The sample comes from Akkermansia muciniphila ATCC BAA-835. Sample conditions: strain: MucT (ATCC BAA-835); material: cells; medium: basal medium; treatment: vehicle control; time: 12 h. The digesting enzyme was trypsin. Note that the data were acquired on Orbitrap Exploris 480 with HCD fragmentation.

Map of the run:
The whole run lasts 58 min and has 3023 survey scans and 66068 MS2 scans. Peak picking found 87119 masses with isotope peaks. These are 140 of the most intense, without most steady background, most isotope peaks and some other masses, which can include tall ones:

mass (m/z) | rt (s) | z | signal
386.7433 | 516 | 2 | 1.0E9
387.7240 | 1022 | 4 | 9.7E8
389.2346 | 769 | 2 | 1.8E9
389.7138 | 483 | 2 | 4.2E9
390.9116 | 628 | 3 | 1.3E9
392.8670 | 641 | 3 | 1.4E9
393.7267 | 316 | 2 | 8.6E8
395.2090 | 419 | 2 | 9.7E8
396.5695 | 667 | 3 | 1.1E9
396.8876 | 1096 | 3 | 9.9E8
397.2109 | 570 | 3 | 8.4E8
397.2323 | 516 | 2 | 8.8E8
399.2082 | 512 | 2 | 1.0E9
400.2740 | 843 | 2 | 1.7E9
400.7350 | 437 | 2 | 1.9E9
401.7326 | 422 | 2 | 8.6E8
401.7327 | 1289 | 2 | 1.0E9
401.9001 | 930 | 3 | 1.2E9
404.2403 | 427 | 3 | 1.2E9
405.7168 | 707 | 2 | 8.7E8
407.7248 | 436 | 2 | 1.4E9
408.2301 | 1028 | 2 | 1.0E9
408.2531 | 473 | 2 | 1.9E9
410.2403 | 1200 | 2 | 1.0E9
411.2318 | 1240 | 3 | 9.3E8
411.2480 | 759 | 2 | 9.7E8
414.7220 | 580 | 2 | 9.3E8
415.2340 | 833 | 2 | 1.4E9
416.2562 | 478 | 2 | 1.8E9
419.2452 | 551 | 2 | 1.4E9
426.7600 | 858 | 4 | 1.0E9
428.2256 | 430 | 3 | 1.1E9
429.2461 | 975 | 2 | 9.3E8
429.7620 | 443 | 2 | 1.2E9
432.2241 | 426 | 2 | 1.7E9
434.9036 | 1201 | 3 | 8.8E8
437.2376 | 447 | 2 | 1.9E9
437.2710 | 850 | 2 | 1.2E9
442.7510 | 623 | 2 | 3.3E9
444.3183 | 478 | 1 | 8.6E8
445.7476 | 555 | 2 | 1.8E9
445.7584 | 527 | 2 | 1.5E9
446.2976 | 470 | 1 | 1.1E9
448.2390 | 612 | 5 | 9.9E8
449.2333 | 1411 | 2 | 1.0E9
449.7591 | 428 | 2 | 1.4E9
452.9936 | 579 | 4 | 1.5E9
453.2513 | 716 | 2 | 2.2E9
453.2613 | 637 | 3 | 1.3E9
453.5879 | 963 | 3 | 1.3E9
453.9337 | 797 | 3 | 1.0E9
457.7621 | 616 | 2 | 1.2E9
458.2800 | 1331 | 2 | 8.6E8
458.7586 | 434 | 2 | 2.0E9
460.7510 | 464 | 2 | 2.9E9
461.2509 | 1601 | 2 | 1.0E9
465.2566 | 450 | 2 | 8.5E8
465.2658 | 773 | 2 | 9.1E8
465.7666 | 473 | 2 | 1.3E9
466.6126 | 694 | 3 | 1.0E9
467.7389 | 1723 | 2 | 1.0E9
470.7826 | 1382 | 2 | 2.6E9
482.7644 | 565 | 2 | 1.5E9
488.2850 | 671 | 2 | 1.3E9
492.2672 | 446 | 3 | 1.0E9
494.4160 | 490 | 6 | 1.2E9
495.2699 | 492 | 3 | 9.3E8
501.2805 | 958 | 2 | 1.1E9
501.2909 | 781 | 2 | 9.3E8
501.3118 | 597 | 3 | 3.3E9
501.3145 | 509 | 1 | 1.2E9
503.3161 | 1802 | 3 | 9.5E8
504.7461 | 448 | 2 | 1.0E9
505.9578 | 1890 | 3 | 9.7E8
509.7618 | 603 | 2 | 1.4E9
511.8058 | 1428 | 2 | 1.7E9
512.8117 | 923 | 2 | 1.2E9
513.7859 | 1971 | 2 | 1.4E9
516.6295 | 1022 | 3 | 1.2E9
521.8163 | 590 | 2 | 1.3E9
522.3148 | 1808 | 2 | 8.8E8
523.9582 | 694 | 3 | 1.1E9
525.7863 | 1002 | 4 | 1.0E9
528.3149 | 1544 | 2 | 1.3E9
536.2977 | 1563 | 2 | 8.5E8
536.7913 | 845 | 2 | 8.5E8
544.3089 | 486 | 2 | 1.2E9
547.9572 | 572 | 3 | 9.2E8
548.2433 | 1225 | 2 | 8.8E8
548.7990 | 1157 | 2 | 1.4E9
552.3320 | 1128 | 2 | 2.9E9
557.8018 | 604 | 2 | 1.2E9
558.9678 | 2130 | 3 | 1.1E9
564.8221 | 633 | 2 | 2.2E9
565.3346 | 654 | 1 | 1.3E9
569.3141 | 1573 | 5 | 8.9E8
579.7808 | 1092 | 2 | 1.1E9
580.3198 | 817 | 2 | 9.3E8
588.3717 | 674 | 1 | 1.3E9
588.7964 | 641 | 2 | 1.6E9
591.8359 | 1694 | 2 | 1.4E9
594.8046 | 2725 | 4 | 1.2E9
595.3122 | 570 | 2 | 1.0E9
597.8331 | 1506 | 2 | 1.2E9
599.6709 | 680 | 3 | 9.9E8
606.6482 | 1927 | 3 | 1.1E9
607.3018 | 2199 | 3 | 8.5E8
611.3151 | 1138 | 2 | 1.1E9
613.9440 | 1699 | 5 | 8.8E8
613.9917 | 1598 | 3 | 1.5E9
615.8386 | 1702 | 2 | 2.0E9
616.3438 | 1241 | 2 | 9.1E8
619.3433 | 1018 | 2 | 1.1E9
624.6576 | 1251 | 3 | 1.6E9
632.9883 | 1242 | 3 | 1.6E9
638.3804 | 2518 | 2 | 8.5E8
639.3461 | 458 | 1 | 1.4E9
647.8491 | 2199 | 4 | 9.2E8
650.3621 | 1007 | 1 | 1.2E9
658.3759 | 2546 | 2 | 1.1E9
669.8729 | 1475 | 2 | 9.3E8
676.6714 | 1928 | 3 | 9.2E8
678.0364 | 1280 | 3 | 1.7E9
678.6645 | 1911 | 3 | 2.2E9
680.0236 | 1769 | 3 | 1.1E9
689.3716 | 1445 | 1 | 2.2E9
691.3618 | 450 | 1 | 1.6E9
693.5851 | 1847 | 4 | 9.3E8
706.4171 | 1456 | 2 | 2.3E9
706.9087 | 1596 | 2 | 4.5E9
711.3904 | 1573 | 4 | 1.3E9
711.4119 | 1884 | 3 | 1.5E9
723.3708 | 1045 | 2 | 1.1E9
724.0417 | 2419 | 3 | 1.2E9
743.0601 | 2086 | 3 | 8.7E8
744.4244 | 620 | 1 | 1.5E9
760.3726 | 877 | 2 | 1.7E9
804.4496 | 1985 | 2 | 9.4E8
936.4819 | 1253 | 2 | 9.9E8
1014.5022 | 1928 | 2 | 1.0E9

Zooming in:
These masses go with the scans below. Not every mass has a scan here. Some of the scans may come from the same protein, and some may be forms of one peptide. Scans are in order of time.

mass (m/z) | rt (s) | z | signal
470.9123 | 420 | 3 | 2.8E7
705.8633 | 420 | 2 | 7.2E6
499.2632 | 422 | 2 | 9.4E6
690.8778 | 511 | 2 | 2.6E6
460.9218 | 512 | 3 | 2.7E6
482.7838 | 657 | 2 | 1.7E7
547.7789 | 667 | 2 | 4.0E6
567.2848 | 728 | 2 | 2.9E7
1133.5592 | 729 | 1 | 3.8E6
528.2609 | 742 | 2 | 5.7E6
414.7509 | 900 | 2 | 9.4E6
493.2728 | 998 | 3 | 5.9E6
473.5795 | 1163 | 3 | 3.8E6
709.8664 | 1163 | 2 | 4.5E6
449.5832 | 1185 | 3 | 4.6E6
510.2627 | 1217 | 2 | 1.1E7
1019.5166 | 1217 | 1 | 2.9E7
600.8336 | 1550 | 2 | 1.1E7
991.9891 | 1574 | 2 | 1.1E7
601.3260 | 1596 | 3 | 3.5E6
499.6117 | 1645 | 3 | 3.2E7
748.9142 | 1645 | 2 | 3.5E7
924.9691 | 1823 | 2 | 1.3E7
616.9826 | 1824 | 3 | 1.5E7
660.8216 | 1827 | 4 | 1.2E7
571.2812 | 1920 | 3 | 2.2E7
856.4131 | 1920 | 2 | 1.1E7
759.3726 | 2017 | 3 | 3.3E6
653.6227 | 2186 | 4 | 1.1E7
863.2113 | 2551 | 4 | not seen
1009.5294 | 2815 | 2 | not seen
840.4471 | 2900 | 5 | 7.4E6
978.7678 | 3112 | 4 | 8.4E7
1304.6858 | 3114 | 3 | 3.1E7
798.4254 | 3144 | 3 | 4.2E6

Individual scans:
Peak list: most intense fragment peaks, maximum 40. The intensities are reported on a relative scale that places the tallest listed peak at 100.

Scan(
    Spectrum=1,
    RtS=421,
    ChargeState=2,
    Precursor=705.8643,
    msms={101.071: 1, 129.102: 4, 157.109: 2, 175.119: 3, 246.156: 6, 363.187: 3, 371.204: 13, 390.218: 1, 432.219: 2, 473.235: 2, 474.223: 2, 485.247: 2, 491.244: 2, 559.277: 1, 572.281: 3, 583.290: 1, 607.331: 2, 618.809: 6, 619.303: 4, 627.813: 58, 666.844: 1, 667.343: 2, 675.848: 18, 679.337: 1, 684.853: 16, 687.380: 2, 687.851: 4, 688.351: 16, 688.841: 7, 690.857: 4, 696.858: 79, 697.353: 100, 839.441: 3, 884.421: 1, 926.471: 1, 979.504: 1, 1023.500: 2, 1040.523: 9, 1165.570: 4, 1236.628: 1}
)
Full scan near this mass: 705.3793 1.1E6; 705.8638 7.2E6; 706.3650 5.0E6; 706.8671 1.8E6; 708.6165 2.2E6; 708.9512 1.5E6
Sequence: RVDNSPPGRGEAR
Match confidence: high
Other candidates: none
Peak assignments: p-NH3²⁺ (697.353), p-H2O²⁺ (696.858), y12²⁺ (627.813), b3 (371.204), y10 (1040.523), b12²⁺ (618.809), y2 (246.156), b11 (1165.570), y12-NH3²⁺ (619.303), b5 (572.281), y8 (839.441), y7-NH3²⁺ (363.187), y1 (175.119), y4 (432.219), y1-H2O (157.109), b4 (485.247), y10-NH3 (1023.500), b11²⁺ (583.290), b9 (979.504), y9 (926.471)

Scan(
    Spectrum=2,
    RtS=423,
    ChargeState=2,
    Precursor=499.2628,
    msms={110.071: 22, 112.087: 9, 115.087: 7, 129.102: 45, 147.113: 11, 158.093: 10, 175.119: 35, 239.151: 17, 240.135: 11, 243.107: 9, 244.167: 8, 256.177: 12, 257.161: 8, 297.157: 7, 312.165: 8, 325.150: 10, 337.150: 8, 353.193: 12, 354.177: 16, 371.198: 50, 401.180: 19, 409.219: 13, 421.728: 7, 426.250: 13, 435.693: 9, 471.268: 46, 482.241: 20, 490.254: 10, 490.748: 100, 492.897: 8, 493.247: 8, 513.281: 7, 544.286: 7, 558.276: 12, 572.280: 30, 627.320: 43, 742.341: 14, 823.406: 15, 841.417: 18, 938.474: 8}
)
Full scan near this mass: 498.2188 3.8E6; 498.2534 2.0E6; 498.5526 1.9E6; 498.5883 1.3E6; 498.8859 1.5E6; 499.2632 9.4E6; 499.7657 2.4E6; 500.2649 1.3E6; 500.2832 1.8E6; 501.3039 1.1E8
Relative to scan 1, the neutral mass is about 413.20 Da lighter. Shared peaks include scan 1's b5 and y1. Moved by the same mass: scan 1's y9 to 513.281 (y5 here), y10 to 627.320 (y6 here).
Sequence: RVDNSPPGR
Match confidence: high
Other candidates: none
Peak assignments: p-NH3²⁺ (490.748), y6 (627.320), y1 (175.119), b5 (572.280), y8 (841.417), b2-NH3 (239.151), b3-NH3 (354.177), b8 (823.406), y7 (742.341), y4-NH3 (409.219), y4 (426.250), b2 (256.177), b3-H2O (353.193), p-H2O²⁺ (490.254), y1-NH3 (158.093), Imm-R-NH3 (112.087), y3-NH3 (312.165), y5 (513.281), a5 (544.286)

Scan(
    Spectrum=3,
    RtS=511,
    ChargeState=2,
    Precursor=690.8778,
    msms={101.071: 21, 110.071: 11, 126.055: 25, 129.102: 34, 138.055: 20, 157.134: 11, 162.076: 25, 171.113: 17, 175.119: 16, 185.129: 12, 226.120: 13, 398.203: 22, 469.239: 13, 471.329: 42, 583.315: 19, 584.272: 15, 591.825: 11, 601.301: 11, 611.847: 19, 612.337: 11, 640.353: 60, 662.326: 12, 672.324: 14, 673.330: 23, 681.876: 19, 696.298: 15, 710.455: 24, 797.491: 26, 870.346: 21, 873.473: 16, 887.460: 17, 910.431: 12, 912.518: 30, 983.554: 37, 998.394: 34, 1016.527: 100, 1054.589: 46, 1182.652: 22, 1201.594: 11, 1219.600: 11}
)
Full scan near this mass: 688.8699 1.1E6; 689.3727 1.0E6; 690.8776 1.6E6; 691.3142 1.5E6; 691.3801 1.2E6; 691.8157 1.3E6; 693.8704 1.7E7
Sequence: TPQAADSPAAPVKK
Match confidence: high
Other candidates: none
Peak assignments: y13²⁺ (640.353), y11 (1054.589), y4 (471.329), y10 (983.554), y1-H2O (129.102), y9 (912.518), y8 (797.491), y7 (710.455), y12 (1182.652), b4 (398.203), Imm-Q (101.071), p-H2O²⁺ (681.876), y12-NH3²⁺ (583.315), a2 (171.113), b6 (584.272), int. PQ (226.120), b5 (469.239), b10 (910.431), y12²⁺ (591.825)

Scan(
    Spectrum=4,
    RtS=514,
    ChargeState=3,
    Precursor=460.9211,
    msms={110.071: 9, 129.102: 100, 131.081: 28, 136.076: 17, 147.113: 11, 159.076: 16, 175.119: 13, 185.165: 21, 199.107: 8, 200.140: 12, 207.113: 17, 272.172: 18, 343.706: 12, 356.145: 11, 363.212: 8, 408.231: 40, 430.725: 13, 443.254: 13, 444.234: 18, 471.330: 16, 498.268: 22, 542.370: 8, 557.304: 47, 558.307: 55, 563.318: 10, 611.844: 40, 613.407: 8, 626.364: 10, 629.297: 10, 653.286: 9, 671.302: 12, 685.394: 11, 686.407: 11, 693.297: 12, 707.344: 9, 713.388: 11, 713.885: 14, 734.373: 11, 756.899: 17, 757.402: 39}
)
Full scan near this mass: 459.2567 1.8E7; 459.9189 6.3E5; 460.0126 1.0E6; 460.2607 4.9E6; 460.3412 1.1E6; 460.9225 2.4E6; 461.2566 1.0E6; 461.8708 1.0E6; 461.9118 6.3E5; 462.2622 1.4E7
Sequence: TPQAADSPAAPVKK
Match confidence: fairly high
Other candidates: none
Peak assignments: y1-H2O (129.102), y4 (471.330), b7 (671.302), y1 (147.113), b7-H2O (653.286), y6 (613.407), y5 (542.370), b2 (199.107)

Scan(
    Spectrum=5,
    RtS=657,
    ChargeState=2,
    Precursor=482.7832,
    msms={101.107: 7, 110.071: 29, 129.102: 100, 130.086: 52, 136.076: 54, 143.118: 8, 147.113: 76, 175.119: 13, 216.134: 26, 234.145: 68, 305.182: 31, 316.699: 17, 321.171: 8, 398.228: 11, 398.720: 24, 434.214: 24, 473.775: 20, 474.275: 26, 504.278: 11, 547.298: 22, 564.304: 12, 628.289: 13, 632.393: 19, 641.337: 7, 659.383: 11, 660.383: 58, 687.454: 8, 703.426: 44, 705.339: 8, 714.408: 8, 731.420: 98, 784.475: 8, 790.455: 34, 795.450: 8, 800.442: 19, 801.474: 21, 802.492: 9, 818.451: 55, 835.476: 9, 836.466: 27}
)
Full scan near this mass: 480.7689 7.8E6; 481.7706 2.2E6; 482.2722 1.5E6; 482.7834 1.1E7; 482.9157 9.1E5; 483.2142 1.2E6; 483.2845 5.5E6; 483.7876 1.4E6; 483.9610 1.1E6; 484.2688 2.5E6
Sequence: YNRLLASK
Match confidence: high
Other candidates: none
Peak assignments: y1-H2O (129.102), b6 (731.420), y1 (147.113), y2 (234.145), b5 (660.383), b7 (818.451), Imm-Y (136.076), y1-NH3 (130.086), a6 (703.426), a7 (790.455), y3 (305.182), y2-H2O (216.134), b3 (434.214), b4 (547.298), p-H2O²⁺ (473.775), b7-H2O (800.442), y6 (687.454), y7-NH3 (784.475), Imm-K (101.107)

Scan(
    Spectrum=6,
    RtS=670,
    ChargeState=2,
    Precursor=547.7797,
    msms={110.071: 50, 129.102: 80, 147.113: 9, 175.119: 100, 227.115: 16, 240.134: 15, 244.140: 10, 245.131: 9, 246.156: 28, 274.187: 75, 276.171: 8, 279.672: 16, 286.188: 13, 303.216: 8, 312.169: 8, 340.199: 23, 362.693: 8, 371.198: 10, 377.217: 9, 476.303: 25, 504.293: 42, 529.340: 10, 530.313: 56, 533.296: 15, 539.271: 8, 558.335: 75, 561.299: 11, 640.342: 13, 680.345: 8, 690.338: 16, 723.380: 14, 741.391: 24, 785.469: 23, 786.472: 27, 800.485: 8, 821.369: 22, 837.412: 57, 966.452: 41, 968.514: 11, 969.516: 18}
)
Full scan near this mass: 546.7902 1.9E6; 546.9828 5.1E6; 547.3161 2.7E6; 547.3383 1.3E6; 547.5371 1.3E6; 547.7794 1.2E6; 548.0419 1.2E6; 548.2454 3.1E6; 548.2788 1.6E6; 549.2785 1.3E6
Sequence: KEFETADVR
Match confidence: high
Other candidates: none
Peak assignments: y1 (175.119), y2 (274.187), y7 (837.412), y8 (966.452), b7 (821.369), y6 (690.338), b2-H2O (240.134), y5 (561.299), a3 (377.217)

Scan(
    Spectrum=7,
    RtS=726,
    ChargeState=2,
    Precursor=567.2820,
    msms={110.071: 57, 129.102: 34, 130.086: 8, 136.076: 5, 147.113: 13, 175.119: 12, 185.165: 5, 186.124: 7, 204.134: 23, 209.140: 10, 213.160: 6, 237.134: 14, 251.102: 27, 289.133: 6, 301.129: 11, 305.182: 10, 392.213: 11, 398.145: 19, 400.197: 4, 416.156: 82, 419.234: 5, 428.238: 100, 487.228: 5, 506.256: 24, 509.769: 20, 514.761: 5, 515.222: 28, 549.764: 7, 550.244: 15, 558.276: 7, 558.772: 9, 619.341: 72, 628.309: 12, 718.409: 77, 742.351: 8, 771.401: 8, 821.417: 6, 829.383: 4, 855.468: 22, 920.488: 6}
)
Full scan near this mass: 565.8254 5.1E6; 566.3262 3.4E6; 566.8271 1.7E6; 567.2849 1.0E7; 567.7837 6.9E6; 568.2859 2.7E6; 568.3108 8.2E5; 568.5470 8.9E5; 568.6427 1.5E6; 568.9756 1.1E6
Sequence: DYHVINSTGK
Match confidence: high
Other candidates: none
Peak assignments: y8²⁺ (428.238), b3 (416.156), y7 (718.409), y6 (619.341), Imm-H (110.071), y1-H2O (129.102), b4 (515.222), a2 (251.102), y5 (506.256), y2 (204.134), y8 (855.468), y9²⁺ (509.769), b3-H2O (398.145), int. HV (237.134), y1 (147.113), b5 (628.309), y4 (392.213), int. YH (301.129), int. HV-CO (209.140), y3 (305.182), p-NH3²⁺ (558.772), y1-NH3 (130.086), b6 (742.351), y2-H2O (186.124), p-H2O²⁺ (558.276), int. VI (213.160), int. VI-CO (185.165), Imm-Y (136.076), a4 (487.228), y8-H2O²⁺ (419.234), b7 (829.383), int. YHV (400.197)

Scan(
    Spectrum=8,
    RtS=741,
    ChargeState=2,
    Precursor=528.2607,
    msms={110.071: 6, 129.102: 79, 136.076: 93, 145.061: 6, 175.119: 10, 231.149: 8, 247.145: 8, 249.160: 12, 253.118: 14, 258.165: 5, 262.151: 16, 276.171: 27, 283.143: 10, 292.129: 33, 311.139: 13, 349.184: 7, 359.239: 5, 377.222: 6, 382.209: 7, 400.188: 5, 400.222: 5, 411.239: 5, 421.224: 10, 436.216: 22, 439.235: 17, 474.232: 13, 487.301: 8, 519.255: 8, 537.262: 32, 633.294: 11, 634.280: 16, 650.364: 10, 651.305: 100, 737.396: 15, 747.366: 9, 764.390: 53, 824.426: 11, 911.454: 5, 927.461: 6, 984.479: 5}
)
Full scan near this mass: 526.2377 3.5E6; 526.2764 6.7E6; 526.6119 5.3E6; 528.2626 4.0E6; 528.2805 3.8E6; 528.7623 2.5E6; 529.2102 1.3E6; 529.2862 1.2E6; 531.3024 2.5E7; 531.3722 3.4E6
Sequence: AGYLNTSSSR
Match confidence: high
Other candidates: none
Peak assignments: y6 (651.305), Imm-Y (136.076), y7 (764.390), b3 (292.129), y5 (537.262), y4 (436.216), y6-NH3 (634.280), y2 (262.151), y6-H2O (633.294), y1 (175.119), y7-NH3 (747.366), b5 (519.255), y3 (349.184), y8 (927.461), y9 (984.479)

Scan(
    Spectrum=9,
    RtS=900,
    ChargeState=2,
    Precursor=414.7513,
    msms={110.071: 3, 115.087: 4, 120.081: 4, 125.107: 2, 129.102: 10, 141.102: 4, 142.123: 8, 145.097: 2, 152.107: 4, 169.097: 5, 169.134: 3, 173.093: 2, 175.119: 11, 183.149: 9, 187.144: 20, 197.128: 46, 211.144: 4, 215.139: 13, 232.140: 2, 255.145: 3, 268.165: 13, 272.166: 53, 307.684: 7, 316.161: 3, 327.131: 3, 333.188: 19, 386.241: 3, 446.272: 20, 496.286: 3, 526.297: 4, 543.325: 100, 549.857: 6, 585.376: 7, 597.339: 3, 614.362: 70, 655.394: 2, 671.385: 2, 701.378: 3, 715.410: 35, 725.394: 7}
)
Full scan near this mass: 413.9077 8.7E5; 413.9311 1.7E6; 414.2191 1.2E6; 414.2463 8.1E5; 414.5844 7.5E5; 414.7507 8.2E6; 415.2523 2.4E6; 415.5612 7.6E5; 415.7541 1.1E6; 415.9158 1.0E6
Sequence: LTAPITGR
Match confidence: high
Other candidates: none
Peak assignments: y5 (543.325), y6 (614.362), y5²⁺ (272.166), b2-H2O (197.128), y7 (715.410), a2 (187.144), y4 (446.272), y3 (333.188), b3-H2O (268.165), b2 (215.139), y1 (175.119), int. PI-CO (183.149), y6²⁺ (307.684), int. AP (169.097), y5-NH3 (526.297), int. PI (211.144), int. AP-CO (141.102), y3-NH3 (316.161), y6-NH3 (597.339), int. TA (173.093), y2 (232.140), int. TA-CO (145.097)

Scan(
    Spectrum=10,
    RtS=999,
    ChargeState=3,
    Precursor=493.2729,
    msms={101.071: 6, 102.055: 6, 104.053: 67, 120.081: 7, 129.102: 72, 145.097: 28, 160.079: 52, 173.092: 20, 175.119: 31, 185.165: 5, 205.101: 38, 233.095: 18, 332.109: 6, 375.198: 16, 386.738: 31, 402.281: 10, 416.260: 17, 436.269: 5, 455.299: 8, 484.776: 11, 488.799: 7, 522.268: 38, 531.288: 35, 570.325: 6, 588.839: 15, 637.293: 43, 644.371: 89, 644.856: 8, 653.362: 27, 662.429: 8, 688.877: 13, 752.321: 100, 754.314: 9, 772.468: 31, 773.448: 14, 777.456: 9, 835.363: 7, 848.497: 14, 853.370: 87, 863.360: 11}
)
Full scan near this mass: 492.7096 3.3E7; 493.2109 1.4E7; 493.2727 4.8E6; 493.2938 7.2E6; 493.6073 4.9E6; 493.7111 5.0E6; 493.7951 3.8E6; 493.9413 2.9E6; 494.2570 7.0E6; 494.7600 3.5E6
Sequence: TAEAEKADFLVKR
Match confidence: high
Other candidates: none
Peak assignments: y1 (175.119), a2 (145.097), y11²⁺ (653.362), b2 (173.092), y10²⁺ (588.839), y7 (848.497), y12²⁺ (688.877), y3 (402.281), y6 (777.456), y5 (662.429), y11-NH3²⁺ (644.856), Imm-F (120.081), y8²⁺ (488.799), Imm-E (102.055)
Apparently also in the isolation window: MTDDFAER (2+), giving b2 (233.095), y3 (375.198), y4 (522.268), y5 (637.293), y6 (752.321), y7 (853.370)

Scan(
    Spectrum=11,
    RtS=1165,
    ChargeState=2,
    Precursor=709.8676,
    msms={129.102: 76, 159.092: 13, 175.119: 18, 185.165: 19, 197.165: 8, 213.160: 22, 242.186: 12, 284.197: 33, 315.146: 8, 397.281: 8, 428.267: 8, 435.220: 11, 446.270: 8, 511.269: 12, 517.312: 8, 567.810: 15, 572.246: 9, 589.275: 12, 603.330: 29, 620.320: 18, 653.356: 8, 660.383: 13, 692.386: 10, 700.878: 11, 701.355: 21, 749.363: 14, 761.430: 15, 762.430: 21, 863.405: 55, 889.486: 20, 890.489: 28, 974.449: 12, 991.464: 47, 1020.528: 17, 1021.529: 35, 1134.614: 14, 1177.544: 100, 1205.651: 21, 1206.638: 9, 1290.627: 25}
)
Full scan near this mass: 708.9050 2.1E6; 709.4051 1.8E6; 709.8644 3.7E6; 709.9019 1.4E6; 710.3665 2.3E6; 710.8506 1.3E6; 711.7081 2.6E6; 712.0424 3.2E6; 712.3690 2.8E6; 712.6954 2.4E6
Sequence: KIWQNECAGTIR
Match confidence: high
Other candidates: none
Peak assignments: y10 (1177.544), y8 (863.405), y9 (991.464), y11 (1290.627), p-NH3²⁺ (701.355), y6 (620.320), y1 (175.119), y7 (749.363), Imm-W (159.092), y10²⁺ (589.275), b2 (242.186), b3 (428.267), y5 (517.312), int. WQ (315.146), y4 (446.270)

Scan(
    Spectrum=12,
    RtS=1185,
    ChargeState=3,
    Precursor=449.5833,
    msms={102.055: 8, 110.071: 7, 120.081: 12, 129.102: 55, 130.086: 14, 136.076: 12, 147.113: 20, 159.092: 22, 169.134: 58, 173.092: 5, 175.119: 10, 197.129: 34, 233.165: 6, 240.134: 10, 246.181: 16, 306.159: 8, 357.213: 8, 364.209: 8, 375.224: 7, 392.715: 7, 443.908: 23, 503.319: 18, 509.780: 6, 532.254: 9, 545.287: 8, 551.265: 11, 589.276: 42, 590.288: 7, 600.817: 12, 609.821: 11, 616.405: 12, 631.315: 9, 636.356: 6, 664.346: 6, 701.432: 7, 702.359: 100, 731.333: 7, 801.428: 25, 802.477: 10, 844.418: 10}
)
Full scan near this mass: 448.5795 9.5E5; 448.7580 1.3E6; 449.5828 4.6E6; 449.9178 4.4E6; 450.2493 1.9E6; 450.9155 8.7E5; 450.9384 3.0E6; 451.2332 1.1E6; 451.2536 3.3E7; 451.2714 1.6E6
Sequence: KEASEWLKEVK
Match confidence: high
Other candidates: none
Peak assignments: y1-H2O (129.102), p-NH3³⁺ (443.908), Imm-W (159.092), y1 (147.113), y4 (503.319), y2 (246.181), y1-NH3 (130.086), b10²⁺ (600.817), y5 (616.405), y10²⁺ (609.821), y6 (802.477), b2-H2O (240.134), b7 (844.418), Imm-E (102.055), y3-H2O (357.213), b6 (731.333), y3 (375.224), y8²⁺ (509.780)

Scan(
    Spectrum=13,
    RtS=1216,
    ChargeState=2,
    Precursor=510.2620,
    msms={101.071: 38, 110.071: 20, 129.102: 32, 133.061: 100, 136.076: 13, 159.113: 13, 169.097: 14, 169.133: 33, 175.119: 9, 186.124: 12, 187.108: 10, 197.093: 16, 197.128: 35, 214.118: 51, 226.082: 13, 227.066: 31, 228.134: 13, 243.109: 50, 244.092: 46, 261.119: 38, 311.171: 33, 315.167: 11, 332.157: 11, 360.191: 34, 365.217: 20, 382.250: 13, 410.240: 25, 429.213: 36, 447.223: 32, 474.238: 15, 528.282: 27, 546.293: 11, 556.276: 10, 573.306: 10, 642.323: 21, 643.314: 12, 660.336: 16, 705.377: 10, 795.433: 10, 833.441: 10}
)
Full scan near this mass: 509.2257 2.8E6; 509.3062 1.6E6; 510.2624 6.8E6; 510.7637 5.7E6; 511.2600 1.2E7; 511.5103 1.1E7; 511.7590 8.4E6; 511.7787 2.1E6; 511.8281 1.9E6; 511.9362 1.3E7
Sequence: VNPVYSVQN
Match confidence: high
Other candidates: none
Peak assignments: y1 (133.061), b2 (214.118), y2-H2O (243.109), y2-NH3 (244.092), Imm-Q (101.071), y2 (261.119), y4-H2O (429.213), int. PV (197.128), y3 (360.191), int. PV-CO (169.133), b3 (311.171), y4 (447.223), b4 (410.240), b6-H2O (642.323), b2-NH3 (197.093), b6 (660.336), int. NPVY (474.238), int. SV-H2O (169.097), int. VQ (228.134), Imm-Y (136.076), int. SV-CO (159.113), b6-NH3 (643.314), a2 (186.124), int. SVQ (315.167), int. PVYSV (546.293), b5-NH3 (556.276), b5 (573.306), int. SV (187.108)

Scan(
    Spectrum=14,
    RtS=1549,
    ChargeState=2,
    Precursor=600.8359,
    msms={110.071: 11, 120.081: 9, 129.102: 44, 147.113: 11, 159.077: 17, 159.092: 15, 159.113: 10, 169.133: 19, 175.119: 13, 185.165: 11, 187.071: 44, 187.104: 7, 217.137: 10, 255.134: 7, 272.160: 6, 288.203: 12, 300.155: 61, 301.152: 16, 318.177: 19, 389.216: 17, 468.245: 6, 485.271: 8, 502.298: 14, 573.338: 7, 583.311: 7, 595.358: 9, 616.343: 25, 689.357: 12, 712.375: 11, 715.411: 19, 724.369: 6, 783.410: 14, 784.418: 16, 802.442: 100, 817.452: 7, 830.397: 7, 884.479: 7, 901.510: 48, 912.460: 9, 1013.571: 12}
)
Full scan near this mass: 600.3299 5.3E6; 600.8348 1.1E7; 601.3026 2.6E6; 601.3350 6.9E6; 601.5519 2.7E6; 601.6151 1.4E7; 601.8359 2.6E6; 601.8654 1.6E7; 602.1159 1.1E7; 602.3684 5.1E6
Sequence: DALVSVNLANGK
Match confidence: high
Other candidates: none
Peak assignments: y8 (802.442), b3 (300.155), y9 (901.510), b2 (187.071), y1-H2O (129.102), y6 (616.343), y3 (318.177), y7 (715.411), a2 (159.077), y4 (389.216), y3-NH3 (301.152), y5 (502.298), y1 (147.113), y5-NH3 (485.271), y9-NH3 (884.479), a3 (272.160), b5-H2O (468.245)

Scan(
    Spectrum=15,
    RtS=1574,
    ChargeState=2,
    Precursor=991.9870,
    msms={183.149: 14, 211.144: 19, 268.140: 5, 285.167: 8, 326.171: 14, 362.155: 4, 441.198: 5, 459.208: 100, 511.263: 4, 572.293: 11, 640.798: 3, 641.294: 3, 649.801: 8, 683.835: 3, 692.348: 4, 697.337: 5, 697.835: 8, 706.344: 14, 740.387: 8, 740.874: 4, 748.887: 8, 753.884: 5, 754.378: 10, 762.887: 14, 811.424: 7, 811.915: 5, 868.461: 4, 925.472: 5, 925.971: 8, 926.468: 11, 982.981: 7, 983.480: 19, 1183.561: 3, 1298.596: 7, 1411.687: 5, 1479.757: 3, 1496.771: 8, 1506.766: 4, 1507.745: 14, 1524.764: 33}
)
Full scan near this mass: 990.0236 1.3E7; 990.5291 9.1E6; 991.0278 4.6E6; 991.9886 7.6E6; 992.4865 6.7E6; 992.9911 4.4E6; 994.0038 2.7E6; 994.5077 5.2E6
Sequence: QRPETKADQEDLLPLDD
Match confidence: high
Other candidates: none
Peak assignments: y4 (459.208), b13 (1524.764), int. LP (211.144), p-NH3²⁺ (983.480), b13-NH3 (1507.745), int. LP-CO (183.149), b12²⁺ (706.344), int. PLD (326.171), b13²⁺ (762.887), b8 (926.468), y5 (572.293), b13-NH3²⁺ (754.378), b2 (285.167), b11²⁺ (649.801), a13 (1496.771), b12-NH3²⁺ (697.835), b16²⁺ M+1 (925.971), p-H2O²⁺ (982.981), b11 (1298.596), b13-H2O²⁺ (753.884), b12 (1411.687), y4-H2O (441.198), b16²⁺ (925.472), b2-NH3 (268.140), b12-H2O²⁺ (697.337), y3 (362.155), b13-H2O (1506.766), b4 (511.263), b11-NH3²⁺ (641.294), b10 (1183.561), b11-H2O²⁺ (640.798)

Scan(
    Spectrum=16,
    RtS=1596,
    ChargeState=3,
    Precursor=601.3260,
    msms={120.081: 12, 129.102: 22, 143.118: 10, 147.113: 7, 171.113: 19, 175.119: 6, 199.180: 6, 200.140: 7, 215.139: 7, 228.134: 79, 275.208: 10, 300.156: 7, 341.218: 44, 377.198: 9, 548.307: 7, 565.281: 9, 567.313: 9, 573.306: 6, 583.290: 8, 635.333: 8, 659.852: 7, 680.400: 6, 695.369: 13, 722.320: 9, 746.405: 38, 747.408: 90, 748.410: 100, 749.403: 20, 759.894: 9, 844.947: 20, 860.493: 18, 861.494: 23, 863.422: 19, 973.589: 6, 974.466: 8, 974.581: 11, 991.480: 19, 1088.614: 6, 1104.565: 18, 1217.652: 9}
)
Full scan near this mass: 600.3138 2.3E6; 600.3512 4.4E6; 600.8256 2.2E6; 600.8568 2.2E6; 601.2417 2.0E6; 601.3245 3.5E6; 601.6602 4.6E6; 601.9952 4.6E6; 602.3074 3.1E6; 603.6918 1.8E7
Sequence: IGLEATLLQNNSASDKK
Match confidence: high
Other candidates: none
Peak assignments: y1-H2O (129.102), y16²⁺ (844.947), b2 (171.113), y9 (991.480), y8 (863.422), y10 (1104.565), y13²⁺ (695.369), a2 (143.118), y2 (275.208), b6-H2O (567.313), y14²⁺ (759.894), y11 (1217.652), y6 (635.333), int. GLE (300.156), y12²⁺ (659.852), y5 (548.307), y1 (147.113), b7-H2O (680.400)

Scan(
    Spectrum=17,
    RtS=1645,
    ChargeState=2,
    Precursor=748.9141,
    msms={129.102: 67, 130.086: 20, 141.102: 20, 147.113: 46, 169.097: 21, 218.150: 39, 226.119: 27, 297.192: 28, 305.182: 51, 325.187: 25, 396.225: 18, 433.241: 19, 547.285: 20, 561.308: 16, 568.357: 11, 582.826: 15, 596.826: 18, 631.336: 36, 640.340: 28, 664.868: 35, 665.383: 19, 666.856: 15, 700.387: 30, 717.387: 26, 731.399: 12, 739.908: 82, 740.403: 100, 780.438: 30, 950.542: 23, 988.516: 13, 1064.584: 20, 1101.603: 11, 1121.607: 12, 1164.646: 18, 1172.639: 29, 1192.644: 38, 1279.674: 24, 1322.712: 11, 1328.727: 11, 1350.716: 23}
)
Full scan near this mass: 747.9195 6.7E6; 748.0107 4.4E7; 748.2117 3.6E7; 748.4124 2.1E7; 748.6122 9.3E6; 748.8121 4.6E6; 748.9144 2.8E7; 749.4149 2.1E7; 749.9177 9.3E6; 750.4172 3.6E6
Sequence: PAGVAIRDGINGASAK
Match confidence: high
Other candidates: none
Peak assignments: p-NH3²⁺ (740.403), p-H2O²⁺ (739.908), y1-H2O (129.102), y3 (305.182), y1 (147.113), y2 (218.150), b13 (1192.644), b14-H2O²⁺ (631.336), y14²⁺ (664.868), b8 (780.438), y15²⁺ (700.387), y12 (1172.639), b14²⁺ (640.340), a4 (297.192), b3 (226.119), y8 (717.387), b4 (325.187), b14 (1279.674), b10 (950.542), b15 (1350.716), b2 (169.097), y6 (547.285), a2 (141.102), b11 (1064.584), y1-NH3 (130.086), y5 (433.241), b5 (396.225), b13²⁺ (596.826), a13 (1164.646), b12²⁺ (561.308), b15-H2O²⁺ (666.856), y10 (988.516), b12 (1121.607), y11 (1101.603), y14 (1328.727), a15 (1322.712)

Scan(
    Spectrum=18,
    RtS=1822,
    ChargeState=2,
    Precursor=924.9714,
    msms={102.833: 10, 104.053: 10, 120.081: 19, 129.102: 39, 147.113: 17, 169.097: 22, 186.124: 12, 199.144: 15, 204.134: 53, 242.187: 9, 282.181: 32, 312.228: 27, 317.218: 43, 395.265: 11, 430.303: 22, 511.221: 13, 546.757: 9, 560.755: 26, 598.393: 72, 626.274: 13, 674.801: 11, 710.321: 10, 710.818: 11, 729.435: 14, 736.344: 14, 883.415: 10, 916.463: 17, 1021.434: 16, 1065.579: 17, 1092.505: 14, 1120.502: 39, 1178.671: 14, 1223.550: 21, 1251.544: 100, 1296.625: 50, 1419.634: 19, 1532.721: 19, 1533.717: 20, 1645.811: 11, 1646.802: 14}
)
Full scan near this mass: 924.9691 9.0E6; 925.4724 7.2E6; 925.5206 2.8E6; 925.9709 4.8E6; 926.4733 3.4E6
Sequence: ANSFRDSENVMPALLGK
Match confidence: high
Other candidates: none
Peak assignments: b11 (1251.544), y6 (598.393), y2 (204.134), y3 (317.218), b10 (1120.502), y1-H2O (129.102), int. PAL (282.181), b10²⁺ (560.755), y4 (430.303), int. PA (169.097), a11 (1223.550), b14 M+1 (1533.717), Imm-F (120.081), b13 (1419.634), b14 (1532.721), p-NH3²⁺ (916.463), y1 (147.113), b9 (1021.434), y7 (729.435), b15 M+1 (1646.802), a10 (1092.505), b11²⁺ (626.274), b9²⁺ (511.221), y2-H2O (186.124), b12²⁺ (674.801), b13²⁺ M+1 (710.818), b15 (1645.811), int. PALL (395.265), b13²⁺ (710.321), Imm-M (104.053)

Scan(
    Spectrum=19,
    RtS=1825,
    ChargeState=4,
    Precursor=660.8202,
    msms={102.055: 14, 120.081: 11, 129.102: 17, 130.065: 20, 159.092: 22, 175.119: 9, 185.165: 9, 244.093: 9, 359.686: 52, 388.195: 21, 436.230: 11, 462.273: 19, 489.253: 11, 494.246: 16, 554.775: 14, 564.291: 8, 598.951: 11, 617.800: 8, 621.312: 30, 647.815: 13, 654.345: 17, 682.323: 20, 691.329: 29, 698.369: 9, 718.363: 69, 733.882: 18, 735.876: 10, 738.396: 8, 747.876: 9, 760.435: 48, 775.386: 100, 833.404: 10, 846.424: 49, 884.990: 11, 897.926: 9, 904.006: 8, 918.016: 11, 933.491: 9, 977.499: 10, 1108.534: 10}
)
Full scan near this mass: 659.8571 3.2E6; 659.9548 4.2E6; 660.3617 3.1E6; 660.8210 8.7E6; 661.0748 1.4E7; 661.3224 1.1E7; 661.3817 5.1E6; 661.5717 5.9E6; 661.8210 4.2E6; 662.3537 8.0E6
Sequence: no confident match

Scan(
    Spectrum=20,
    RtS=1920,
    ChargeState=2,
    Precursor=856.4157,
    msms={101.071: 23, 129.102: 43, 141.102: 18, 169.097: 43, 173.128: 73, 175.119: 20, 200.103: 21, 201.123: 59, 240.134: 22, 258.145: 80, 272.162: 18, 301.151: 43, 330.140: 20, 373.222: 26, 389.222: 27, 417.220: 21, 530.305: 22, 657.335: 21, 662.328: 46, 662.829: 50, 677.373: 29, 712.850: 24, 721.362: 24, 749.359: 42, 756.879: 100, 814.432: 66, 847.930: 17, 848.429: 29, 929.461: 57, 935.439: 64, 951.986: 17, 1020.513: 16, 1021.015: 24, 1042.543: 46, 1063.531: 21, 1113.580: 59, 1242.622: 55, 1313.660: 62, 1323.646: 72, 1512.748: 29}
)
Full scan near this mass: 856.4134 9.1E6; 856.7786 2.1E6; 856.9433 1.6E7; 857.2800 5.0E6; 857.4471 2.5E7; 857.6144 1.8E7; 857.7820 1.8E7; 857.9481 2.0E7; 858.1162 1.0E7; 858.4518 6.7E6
Sequence: SIGMPYKWGGFDTPR
Match confidence: high
Other candidates: none
Peak assignments: b3 (258.145), a2 (173.128), y11 (1323.646), y8 (935.439), b2 (201.123), y11²⁺ M+1 (662.829), y11²⁺ (662.328), y7 (749.359), y3 (373.222), b3-H2O (240.134), y9 (1063.531), y1 (175.119)

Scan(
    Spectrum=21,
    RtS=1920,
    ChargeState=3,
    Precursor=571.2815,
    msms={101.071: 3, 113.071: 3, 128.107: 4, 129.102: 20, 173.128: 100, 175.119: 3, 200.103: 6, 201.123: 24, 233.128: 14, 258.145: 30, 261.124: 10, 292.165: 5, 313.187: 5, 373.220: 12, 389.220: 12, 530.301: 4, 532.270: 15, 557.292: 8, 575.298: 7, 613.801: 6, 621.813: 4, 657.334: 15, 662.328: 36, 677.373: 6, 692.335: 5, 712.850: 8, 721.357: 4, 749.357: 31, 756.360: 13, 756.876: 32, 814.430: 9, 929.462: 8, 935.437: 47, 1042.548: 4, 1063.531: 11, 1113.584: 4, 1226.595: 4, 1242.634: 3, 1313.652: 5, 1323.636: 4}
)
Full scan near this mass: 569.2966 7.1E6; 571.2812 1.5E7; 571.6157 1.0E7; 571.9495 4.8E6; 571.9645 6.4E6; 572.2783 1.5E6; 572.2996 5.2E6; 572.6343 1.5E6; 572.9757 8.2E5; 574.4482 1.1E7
The same neutral mass as scan 20, at another charge and at about the same time. Shared peaks include that scan's b3, y1, y3, y7, y8, y9, y11 and y11²⁺.
Sequence: SIGMPYKWGGFDTPR
Match confidence: high
Other candidates: none
Peak assignments: a2 (173.128), y8 (935.437), y11²⁺ (662.328), y7 (749.357), b3 (258.145), b2 (201.123), y9²⁺ (532.270), int. PY-CO (233.128), y13²⁺ (756.360), int. PYK (389.220), y3 (373.220), y9 (1063.531), int. PY (261.124), int. PYKW (575.298), y10²⁺ (613.801), y6 (692.335), int. YK (292.165), y10 (1226.595), y11 (1323.636), y1 (175.119)
Apparently also in the isolation window: TVAQAEALDHFLNQR (3+), giving y4 (530.301), y5 (677.373), y6 (814.430), y7 (929.462), y8 (1042.548), y9 (1113.584), y11 (1313.652)

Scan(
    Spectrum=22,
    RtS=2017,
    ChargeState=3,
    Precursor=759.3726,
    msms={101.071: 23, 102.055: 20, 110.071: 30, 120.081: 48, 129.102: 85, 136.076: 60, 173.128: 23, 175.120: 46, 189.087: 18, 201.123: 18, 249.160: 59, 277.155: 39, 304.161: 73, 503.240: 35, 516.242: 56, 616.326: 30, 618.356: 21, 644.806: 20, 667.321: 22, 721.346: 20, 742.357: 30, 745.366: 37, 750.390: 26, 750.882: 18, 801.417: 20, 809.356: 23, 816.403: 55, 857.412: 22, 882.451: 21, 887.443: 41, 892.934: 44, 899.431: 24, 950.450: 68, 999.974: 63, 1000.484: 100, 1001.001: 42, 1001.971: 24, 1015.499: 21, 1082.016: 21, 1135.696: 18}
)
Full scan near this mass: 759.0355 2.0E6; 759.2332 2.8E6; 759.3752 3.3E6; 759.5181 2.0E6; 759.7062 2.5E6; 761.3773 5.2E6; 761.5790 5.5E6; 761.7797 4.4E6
Sequence: LYVDAMKDRFLNPTSMMSR via the M+1 peak
Match confidence: fairly high
Other candidates: none
Peak assignments: y17²⁺ M+1 (1000.484), y16²⁺ (950.450), y17²⁺ (999.974), Imm-Y (136.076), a2 (249.160), Imm-F (120.081), y1 (175.120), y15²⁺ (892.934), b2 (277.155), y7 (809.356), y14²⁺ (857.412), y18³⁺ (721.346)

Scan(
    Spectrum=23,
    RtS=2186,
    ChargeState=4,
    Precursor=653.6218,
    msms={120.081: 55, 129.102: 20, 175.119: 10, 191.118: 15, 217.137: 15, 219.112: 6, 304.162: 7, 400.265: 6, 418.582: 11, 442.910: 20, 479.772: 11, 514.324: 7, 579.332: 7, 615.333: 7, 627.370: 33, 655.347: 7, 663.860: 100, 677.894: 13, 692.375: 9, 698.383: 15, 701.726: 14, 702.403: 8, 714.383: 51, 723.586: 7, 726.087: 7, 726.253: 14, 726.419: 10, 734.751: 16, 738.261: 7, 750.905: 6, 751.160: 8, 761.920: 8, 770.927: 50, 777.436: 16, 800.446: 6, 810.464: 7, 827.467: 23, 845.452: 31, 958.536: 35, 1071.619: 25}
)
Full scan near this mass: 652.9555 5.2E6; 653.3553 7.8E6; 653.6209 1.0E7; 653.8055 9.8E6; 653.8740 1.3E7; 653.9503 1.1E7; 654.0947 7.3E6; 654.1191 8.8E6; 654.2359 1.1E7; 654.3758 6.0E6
Sequence: AIRDLEFLLLTPAEQAKLREER
Match confidence: fairly high
Other candidates: none
Peak assignments: y11²⁺ (663.860), Imm-F (120.081), y12²⁺ (714.383), y13²⁺ (770.927), b8 (958.536), b7 (845.452), b9 (1071.619), y14²⁺ (827.467), y11³⁺ (442.910), b6 (698.383), b8²⁺ (479.772), y1 (175.119), y13-H2O²⁺ (761.920), y10²⁺ (615.333), y11-NH3²⁺ (655.347), y2 (304.162)

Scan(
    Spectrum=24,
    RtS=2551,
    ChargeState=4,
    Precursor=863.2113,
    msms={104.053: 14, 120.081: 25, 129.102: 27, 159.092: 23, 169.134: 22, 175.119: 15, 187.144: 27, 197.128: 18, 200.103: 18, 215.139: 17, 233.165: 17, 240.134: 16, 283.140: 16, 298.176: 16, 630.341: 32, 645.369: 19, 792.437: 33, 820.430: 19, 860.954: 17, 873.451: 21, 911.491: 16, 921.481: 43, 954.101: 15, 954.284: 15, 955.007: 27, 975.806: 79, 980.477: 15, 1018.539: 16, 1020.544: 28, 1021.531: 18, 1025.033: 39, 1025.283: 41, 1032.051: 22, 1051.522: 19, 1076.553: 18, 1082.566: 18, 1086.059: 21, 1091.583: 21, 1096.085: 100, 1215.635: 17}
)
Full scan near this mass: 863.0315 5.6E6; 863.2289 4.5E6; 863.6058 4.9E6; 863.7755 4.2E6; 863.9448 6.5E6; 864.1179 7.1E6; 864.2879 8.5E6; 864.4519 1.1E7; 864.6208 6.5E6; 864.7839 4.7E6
Sequence: GIGWGLRQVLEEMRPVSPGQPAAVEFAEAAKR
Match confidence: fairly high
Other candidates: none
Peak assignments: b20²⁺ (1096.085), y8 (921.481), y7 (792.437), y12²⁺ (630.341), y9 (1020.544), b17²⁺ (955.007), Imm-F (120.081), Imm-W (159.092), b19²⁺ (1032.051), int. PV-CO (169.134), y10 (1091.583), y6 (645.369), int. PV (197.128), b23²⁺ (1215.635), b16²⁺ (911.491), int. PAA (240.134), int. PGQ (283.140), y1 (175.119), Imm-M (104.053)

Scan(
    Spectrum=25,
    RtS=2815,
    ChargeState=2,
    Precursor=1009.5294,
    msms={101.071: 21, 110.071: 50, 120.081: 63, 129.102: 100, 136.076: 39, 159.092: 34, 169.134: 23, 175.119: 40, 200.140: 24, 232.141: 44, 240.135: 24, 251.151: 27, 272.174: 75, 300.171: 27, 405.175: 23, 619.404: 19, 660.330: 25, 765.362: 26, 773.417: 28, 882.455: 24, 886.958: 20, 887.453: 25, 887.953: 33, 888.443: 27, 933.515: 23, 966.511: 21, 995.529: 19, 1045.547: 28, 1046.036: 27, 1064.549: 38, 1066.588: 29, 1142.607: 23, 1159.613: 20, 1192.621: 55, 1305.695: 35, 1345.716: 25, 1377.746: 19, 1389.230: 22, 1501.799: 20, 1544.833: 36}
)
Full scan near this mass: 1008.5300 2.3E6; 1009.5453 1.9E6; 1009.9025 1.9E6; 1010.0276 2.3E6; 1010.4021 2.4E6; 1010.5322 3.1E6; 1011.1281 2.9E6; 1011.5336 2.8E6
Sequence: WLSSPAALQMQADFIIAR
Match confidence: fairly high
Other candidates: none
Peak assignments: a2 (272.174), Imm-F (120.081), y10 (1192.621), y1 (175.119), y9 (1064.549), y14 (1544.833), y11 (1305.695), Imm-W (159.092), b2 (300.171), int. PAA (240.135), y8 (933.515), Imm-Q (101.071), y5 (619.404)

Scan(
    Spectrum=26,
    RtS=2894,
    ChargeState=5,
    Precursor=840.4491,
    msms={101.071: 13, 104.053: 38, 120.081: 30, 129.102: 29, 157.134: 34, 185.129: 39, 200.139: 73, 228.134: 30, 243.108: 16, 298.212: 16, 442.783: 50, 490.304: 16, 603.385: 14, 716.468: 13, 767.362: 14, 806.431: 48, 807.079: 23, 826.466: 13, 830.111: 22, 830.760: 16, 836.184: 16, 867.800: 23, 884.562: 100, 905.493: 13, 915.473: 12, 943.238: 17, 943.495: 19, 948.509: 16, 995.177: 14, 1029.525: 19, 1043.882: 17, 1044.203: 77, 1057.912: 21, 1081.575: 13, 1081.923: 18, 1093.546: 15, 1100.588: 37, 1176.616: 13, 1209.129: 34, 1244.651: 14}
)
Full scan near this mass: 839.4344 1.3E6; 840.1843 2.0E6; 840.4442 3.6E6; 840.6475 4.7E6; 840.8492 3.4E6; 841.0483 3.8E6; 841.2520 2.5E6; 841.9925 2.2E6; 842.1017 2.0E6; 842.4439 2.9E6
Sequence: ALLNQMDLGASLEQLLAPGKANSFRDSENVMPALLGKSAK
Match confidence: fairly high
Other candidates: none
Peak assignments: y9 (884.562), y2-H2O (200.139), y9²⁺ (442.783), y23³⁺ (806.431), b2 (185.129), Imm-M (104.053), y32³⁺ (1100.588), y23²⁺ (1209.129), a2 (157.134), Imm-F (120.081), int. LN (228.134), y1-H2O (129.102), y25³⁺ (867.800), y24³⁺ (830.111), y30³⁺ (1057.912), b3 (298.212), int. NQ (243.108), y5 (490.304), y6 (603.385), y24²⁺ (1244.651), y34³⁺ (1176.616), y26³⁺ (905.493), y7 (716.468), Imm-Q (101.071), y31³⁺ (1081.575)

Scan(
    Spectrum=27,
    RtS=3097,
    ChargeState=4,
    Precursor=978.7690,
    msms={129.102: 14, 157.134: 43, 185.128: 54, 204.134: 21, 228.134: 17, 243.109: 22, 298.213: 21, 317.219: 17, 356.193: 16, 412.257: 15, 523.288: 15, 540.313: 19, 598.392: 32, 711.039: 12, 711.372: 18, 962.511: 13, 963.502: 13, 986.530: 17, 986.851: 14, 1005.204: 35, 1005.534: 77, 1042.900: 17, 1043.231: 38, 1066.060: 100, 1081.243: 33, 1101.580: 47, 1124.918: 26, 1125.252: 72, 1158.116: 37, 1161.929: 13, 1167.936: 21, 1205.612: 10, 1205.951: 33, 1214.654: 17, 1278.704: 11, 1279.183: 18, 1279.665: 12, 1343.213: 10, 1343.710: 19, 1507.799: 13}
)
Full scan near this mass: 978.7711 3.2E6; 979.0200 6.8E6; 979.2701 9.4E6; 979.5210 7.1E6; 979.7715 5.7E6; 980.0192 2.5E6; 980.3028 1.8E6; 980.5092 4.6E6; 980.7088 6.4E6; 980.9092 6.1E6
Relative to scan 26, the neutral mass is about 286.16 Da lighter. The peaks in common include that scan's b2 and b3. Shifted by that mass, divided by the ion's charge: scan 26's y6 to 317.219 (y3 here), y9 to 598.392 (y6 here), y23²⁺ to 1066.060 (y20²⁺ here), y23³⁺ to 711.039 (y20³⁺ here), y24²⁺ to 1101.580 (y21²⁺ here).
Sequence: ALLNQMDLGASLEQLLAPGKANSFRDSENVMPALLGK
Match confidence: fairly high
Other candidates: none
Peak assignments: y20²⁺ (1066.060), y29³⁺ M+1 (1005.534), y32³⁺ M+1 (1125.252), b2 (185.128), y21²⁺ (1101.580), a2 (157.134), y30³⁺ M+1 (1043.231), y22²⁺ (1158.116), y29³⁺ (1005.204), y34³⁺ M+1 (1205.951), y31³⁺ (1081.243), y6 (598.392), y32³⁺ (1124.918), int. NQ (243.109), b3 (298.213), y2 (204.134), y25²⁺ M+1 (1343.710), b5 (540.313), y20³⁺ M+1 (711.372), y30³⁺ (1042.900), y3 (317.219), int. LN (228.134), y23²⁺ (1214.654), int. LNQ (356.193), b5-NH3 (523.288), b4 (412.257), y1-H2O (129.102), y27³⁺ (962.511), y20³⁺ (711.039), y24²⁺ (1278.704), y25²⁺ (1343.213), y34³⁺ (1205.612)

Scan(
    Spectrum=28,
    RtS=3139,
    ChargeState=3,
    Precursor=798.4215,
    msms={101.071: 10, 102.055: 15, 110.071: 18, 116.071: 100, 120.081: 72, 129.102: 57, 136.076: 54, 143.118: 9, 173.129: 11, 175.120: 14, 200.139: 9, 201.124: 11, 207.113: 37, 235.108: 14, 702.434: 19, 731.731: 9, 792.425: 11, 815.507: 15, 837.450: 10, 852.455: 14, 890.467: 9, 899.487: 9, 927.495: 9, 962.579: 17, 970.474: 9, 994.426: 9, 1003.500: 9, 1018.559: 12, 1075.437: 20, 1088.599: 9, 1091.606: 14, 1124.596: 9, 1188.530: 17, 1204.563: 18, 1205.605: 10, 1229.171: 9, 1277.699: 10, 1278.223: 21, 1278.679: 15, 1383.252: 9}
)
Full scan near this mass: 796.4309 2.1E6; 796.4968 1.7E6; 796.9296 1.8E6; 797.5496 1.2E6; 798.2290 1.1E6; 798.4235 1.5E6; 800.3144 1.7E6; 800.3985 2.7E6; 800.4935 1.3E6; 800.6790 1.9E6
Sequence: DRAGMNVSDEILEFLASRIQK via the M+1 peak
Match confidence: fairly high
Other candidates: none
Peak assignments: Imm-F (120.081), y1-H2O (129.102), b10 (1075.437), y6 (702.434), y8 (962.579), b11 (1188.530), Imm-E (102.055), y7 (815.507), y9 (1091.606), Imm-Q (101.071)

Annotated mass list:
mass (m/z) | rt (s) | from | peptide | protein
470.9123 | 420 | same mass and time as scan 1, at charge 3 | RVDNSPPGRGEAR | Uncharacterized protein (B2ULL2)
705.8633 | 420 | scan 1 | RVDNSPPGRGEAR | Uncharacterized protein (B2ULL2)
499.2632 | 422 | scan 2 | RVDNSPPGR | Uncharacterized protein (B2ULL2)
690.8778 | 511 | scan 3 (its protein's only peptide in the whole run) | TPQAADSPAAPVKK | dnaA (rests on one peptide)
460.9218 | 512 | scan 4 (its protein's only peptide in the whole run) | TPQAADSPAAPVKK | dnaA (rests on one peptide)
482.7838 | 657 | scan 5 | YNRLLASK | Efflux transporter, RND family, MFP subunit (B2UP68)
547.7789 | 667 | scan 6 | KEFETADVR | Uncharacterized protein (B2ULL2)
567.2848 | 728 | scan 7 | DYHVINSTGK | Sulfatase (B2ULS2)
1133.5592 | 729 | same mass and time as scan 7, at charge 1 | DYHVINSTGK | Sulfatase (B2ULS2)
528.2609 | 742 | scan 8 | AGYLNTSSSR | Uncharacterized protein (B2UNW3)
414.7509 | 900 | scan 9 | LTAPITGR | Efflux transporter, RND family, MFP subunit (B2UP68)
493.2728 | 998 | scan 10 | TAEAEKADFLVKR | Uncharacterized protein (B2UNW3)
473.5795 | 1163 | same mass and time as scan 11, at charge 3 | KIWQNECAGTIR | Uncharacterized protein (B2ULL2)
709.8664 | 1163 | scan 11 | KIWQNECAGTIR | Uncharacterized protein (B2ULL2)
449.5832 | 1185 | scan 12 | KEASEWLKEVK | Uncharacterized protein (B2UNW3)
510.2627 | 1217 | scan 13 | VNPVYSVQN | Efflux transporter, RND family, MFP subunit (B2UP68)
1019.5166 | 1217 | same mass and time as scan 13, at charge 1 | VNPVYSVQN | Efflux transporter, RND family, MFP subunit (B2UP68)
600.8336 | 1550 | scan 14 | DALVSVNLANGK | Efflux transporter, RND family, MFP subunit (B2UP68)
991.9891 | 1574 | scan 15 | QRPETKADQEDLLPLDD | Sulfatase (B2ULS2)
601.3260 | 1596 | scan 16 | IGLEATLLQNNSASDKK | Uncharacterized protein (B2UNW3)
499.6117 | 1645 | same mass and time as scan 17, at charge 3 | PAGVAIRDGINGASAK | Sulfatase (B2ULS2)
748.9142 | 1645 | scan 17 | PAGVAIRDGINGASAK | Sulfatase (B2ULS2)
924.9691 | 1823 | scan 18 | ANSFRDSENVMPALLGK | Sulfatase (B2ULS2)
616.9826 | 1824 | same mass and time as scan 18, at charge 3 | ANSFRDSENVMPALLGK | Sulfatase (B2ULS2)
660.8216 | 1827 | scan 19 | unknown | -
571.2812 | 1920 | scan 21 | SIGMPYKWGGFDTPR | NlpC/P60 domain-containing protein (B2UPR6)
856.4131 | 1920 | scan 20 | SIGMPYKWGGFDTPR | NlpC/P60 domain-containing protein (B2UPR6)
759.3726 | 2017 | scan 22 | LYVDAMKDRFLNPTSMMSR via the M+1 peak | Uncharacterized protein (B2UNW3)
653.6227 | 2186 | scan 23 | AIRDLEFLLLTPAEQAKLREER | Uncharacterized protein (B2UNW3)
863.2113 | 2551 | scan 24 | GIGWGLRQVLEEMRPVSPGQPAAVEFAEAAKR | Uncharacterized protein (B2ULL2)
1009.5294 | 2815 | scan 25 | WLSSPAALQMQADFIIAR | Uncharacterized protein (B2ULL2)
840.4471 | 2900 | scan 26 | ALLNQMDLGASLEQLLAPGKANSFRDSENVMPALLGKSAK | Sulfatase (B2ULS2)
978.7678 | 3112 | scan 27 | ALLNQMDLGASLEQLLAPGKANSFRDSENVMPALLGK | Sulfatase (B2ULS2)
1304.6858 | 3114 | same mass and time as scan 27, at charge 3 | ALLNQMDLGASLEQLLAPGKANSFRDSENVMPALLGK | Sulfatase (B2ULS2)
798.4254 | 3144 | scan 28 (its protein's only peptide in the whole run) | DRAGMNVSDEILEFLASRIQK via the M+1 peak | dnaA (rests on one peptide)

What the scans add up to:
- Scans 1, 2, 6, 11, 24 and 25: 6 peptides of Uncharacterized protein (Amuc_1579, B2ULL2). These scans cover residues 60-71, 133-141, 151-168, 222-253 and 258-270 of its 286 residues.
- Scans 3, 4 and 28: 2 peptides of Chromosomal replication initiator protein DnaA (dnaA, B2UL60). These scans cover residues 106-119 and 311-331 of its 468 residues.
- Scans 5, 9, 13 and 14: 4 peptides of Efflux transporter, RND family, MFP subunit (Amuc_2029, B2UP68). These scans cover residues 133-140, 180-187, 239-250 and 370-378 of its 378 residues.
- Scans 7, 15, 17, 18, 26 and 27: 6 peptides of Sulfatase (Amuc_0121, B2ULS2). These scans cover residues 388-427, 430-439, 452-467 and 510-526 of its 526 residues.
- Scans 8, 10, 12, 16, 22 and 23: 6 peptides of Uncharacterized protein (Amuc_0495, B2UNW3). These scans cover residues 57-77, 98-116, 278-307 and 344-365 of its 376 residues.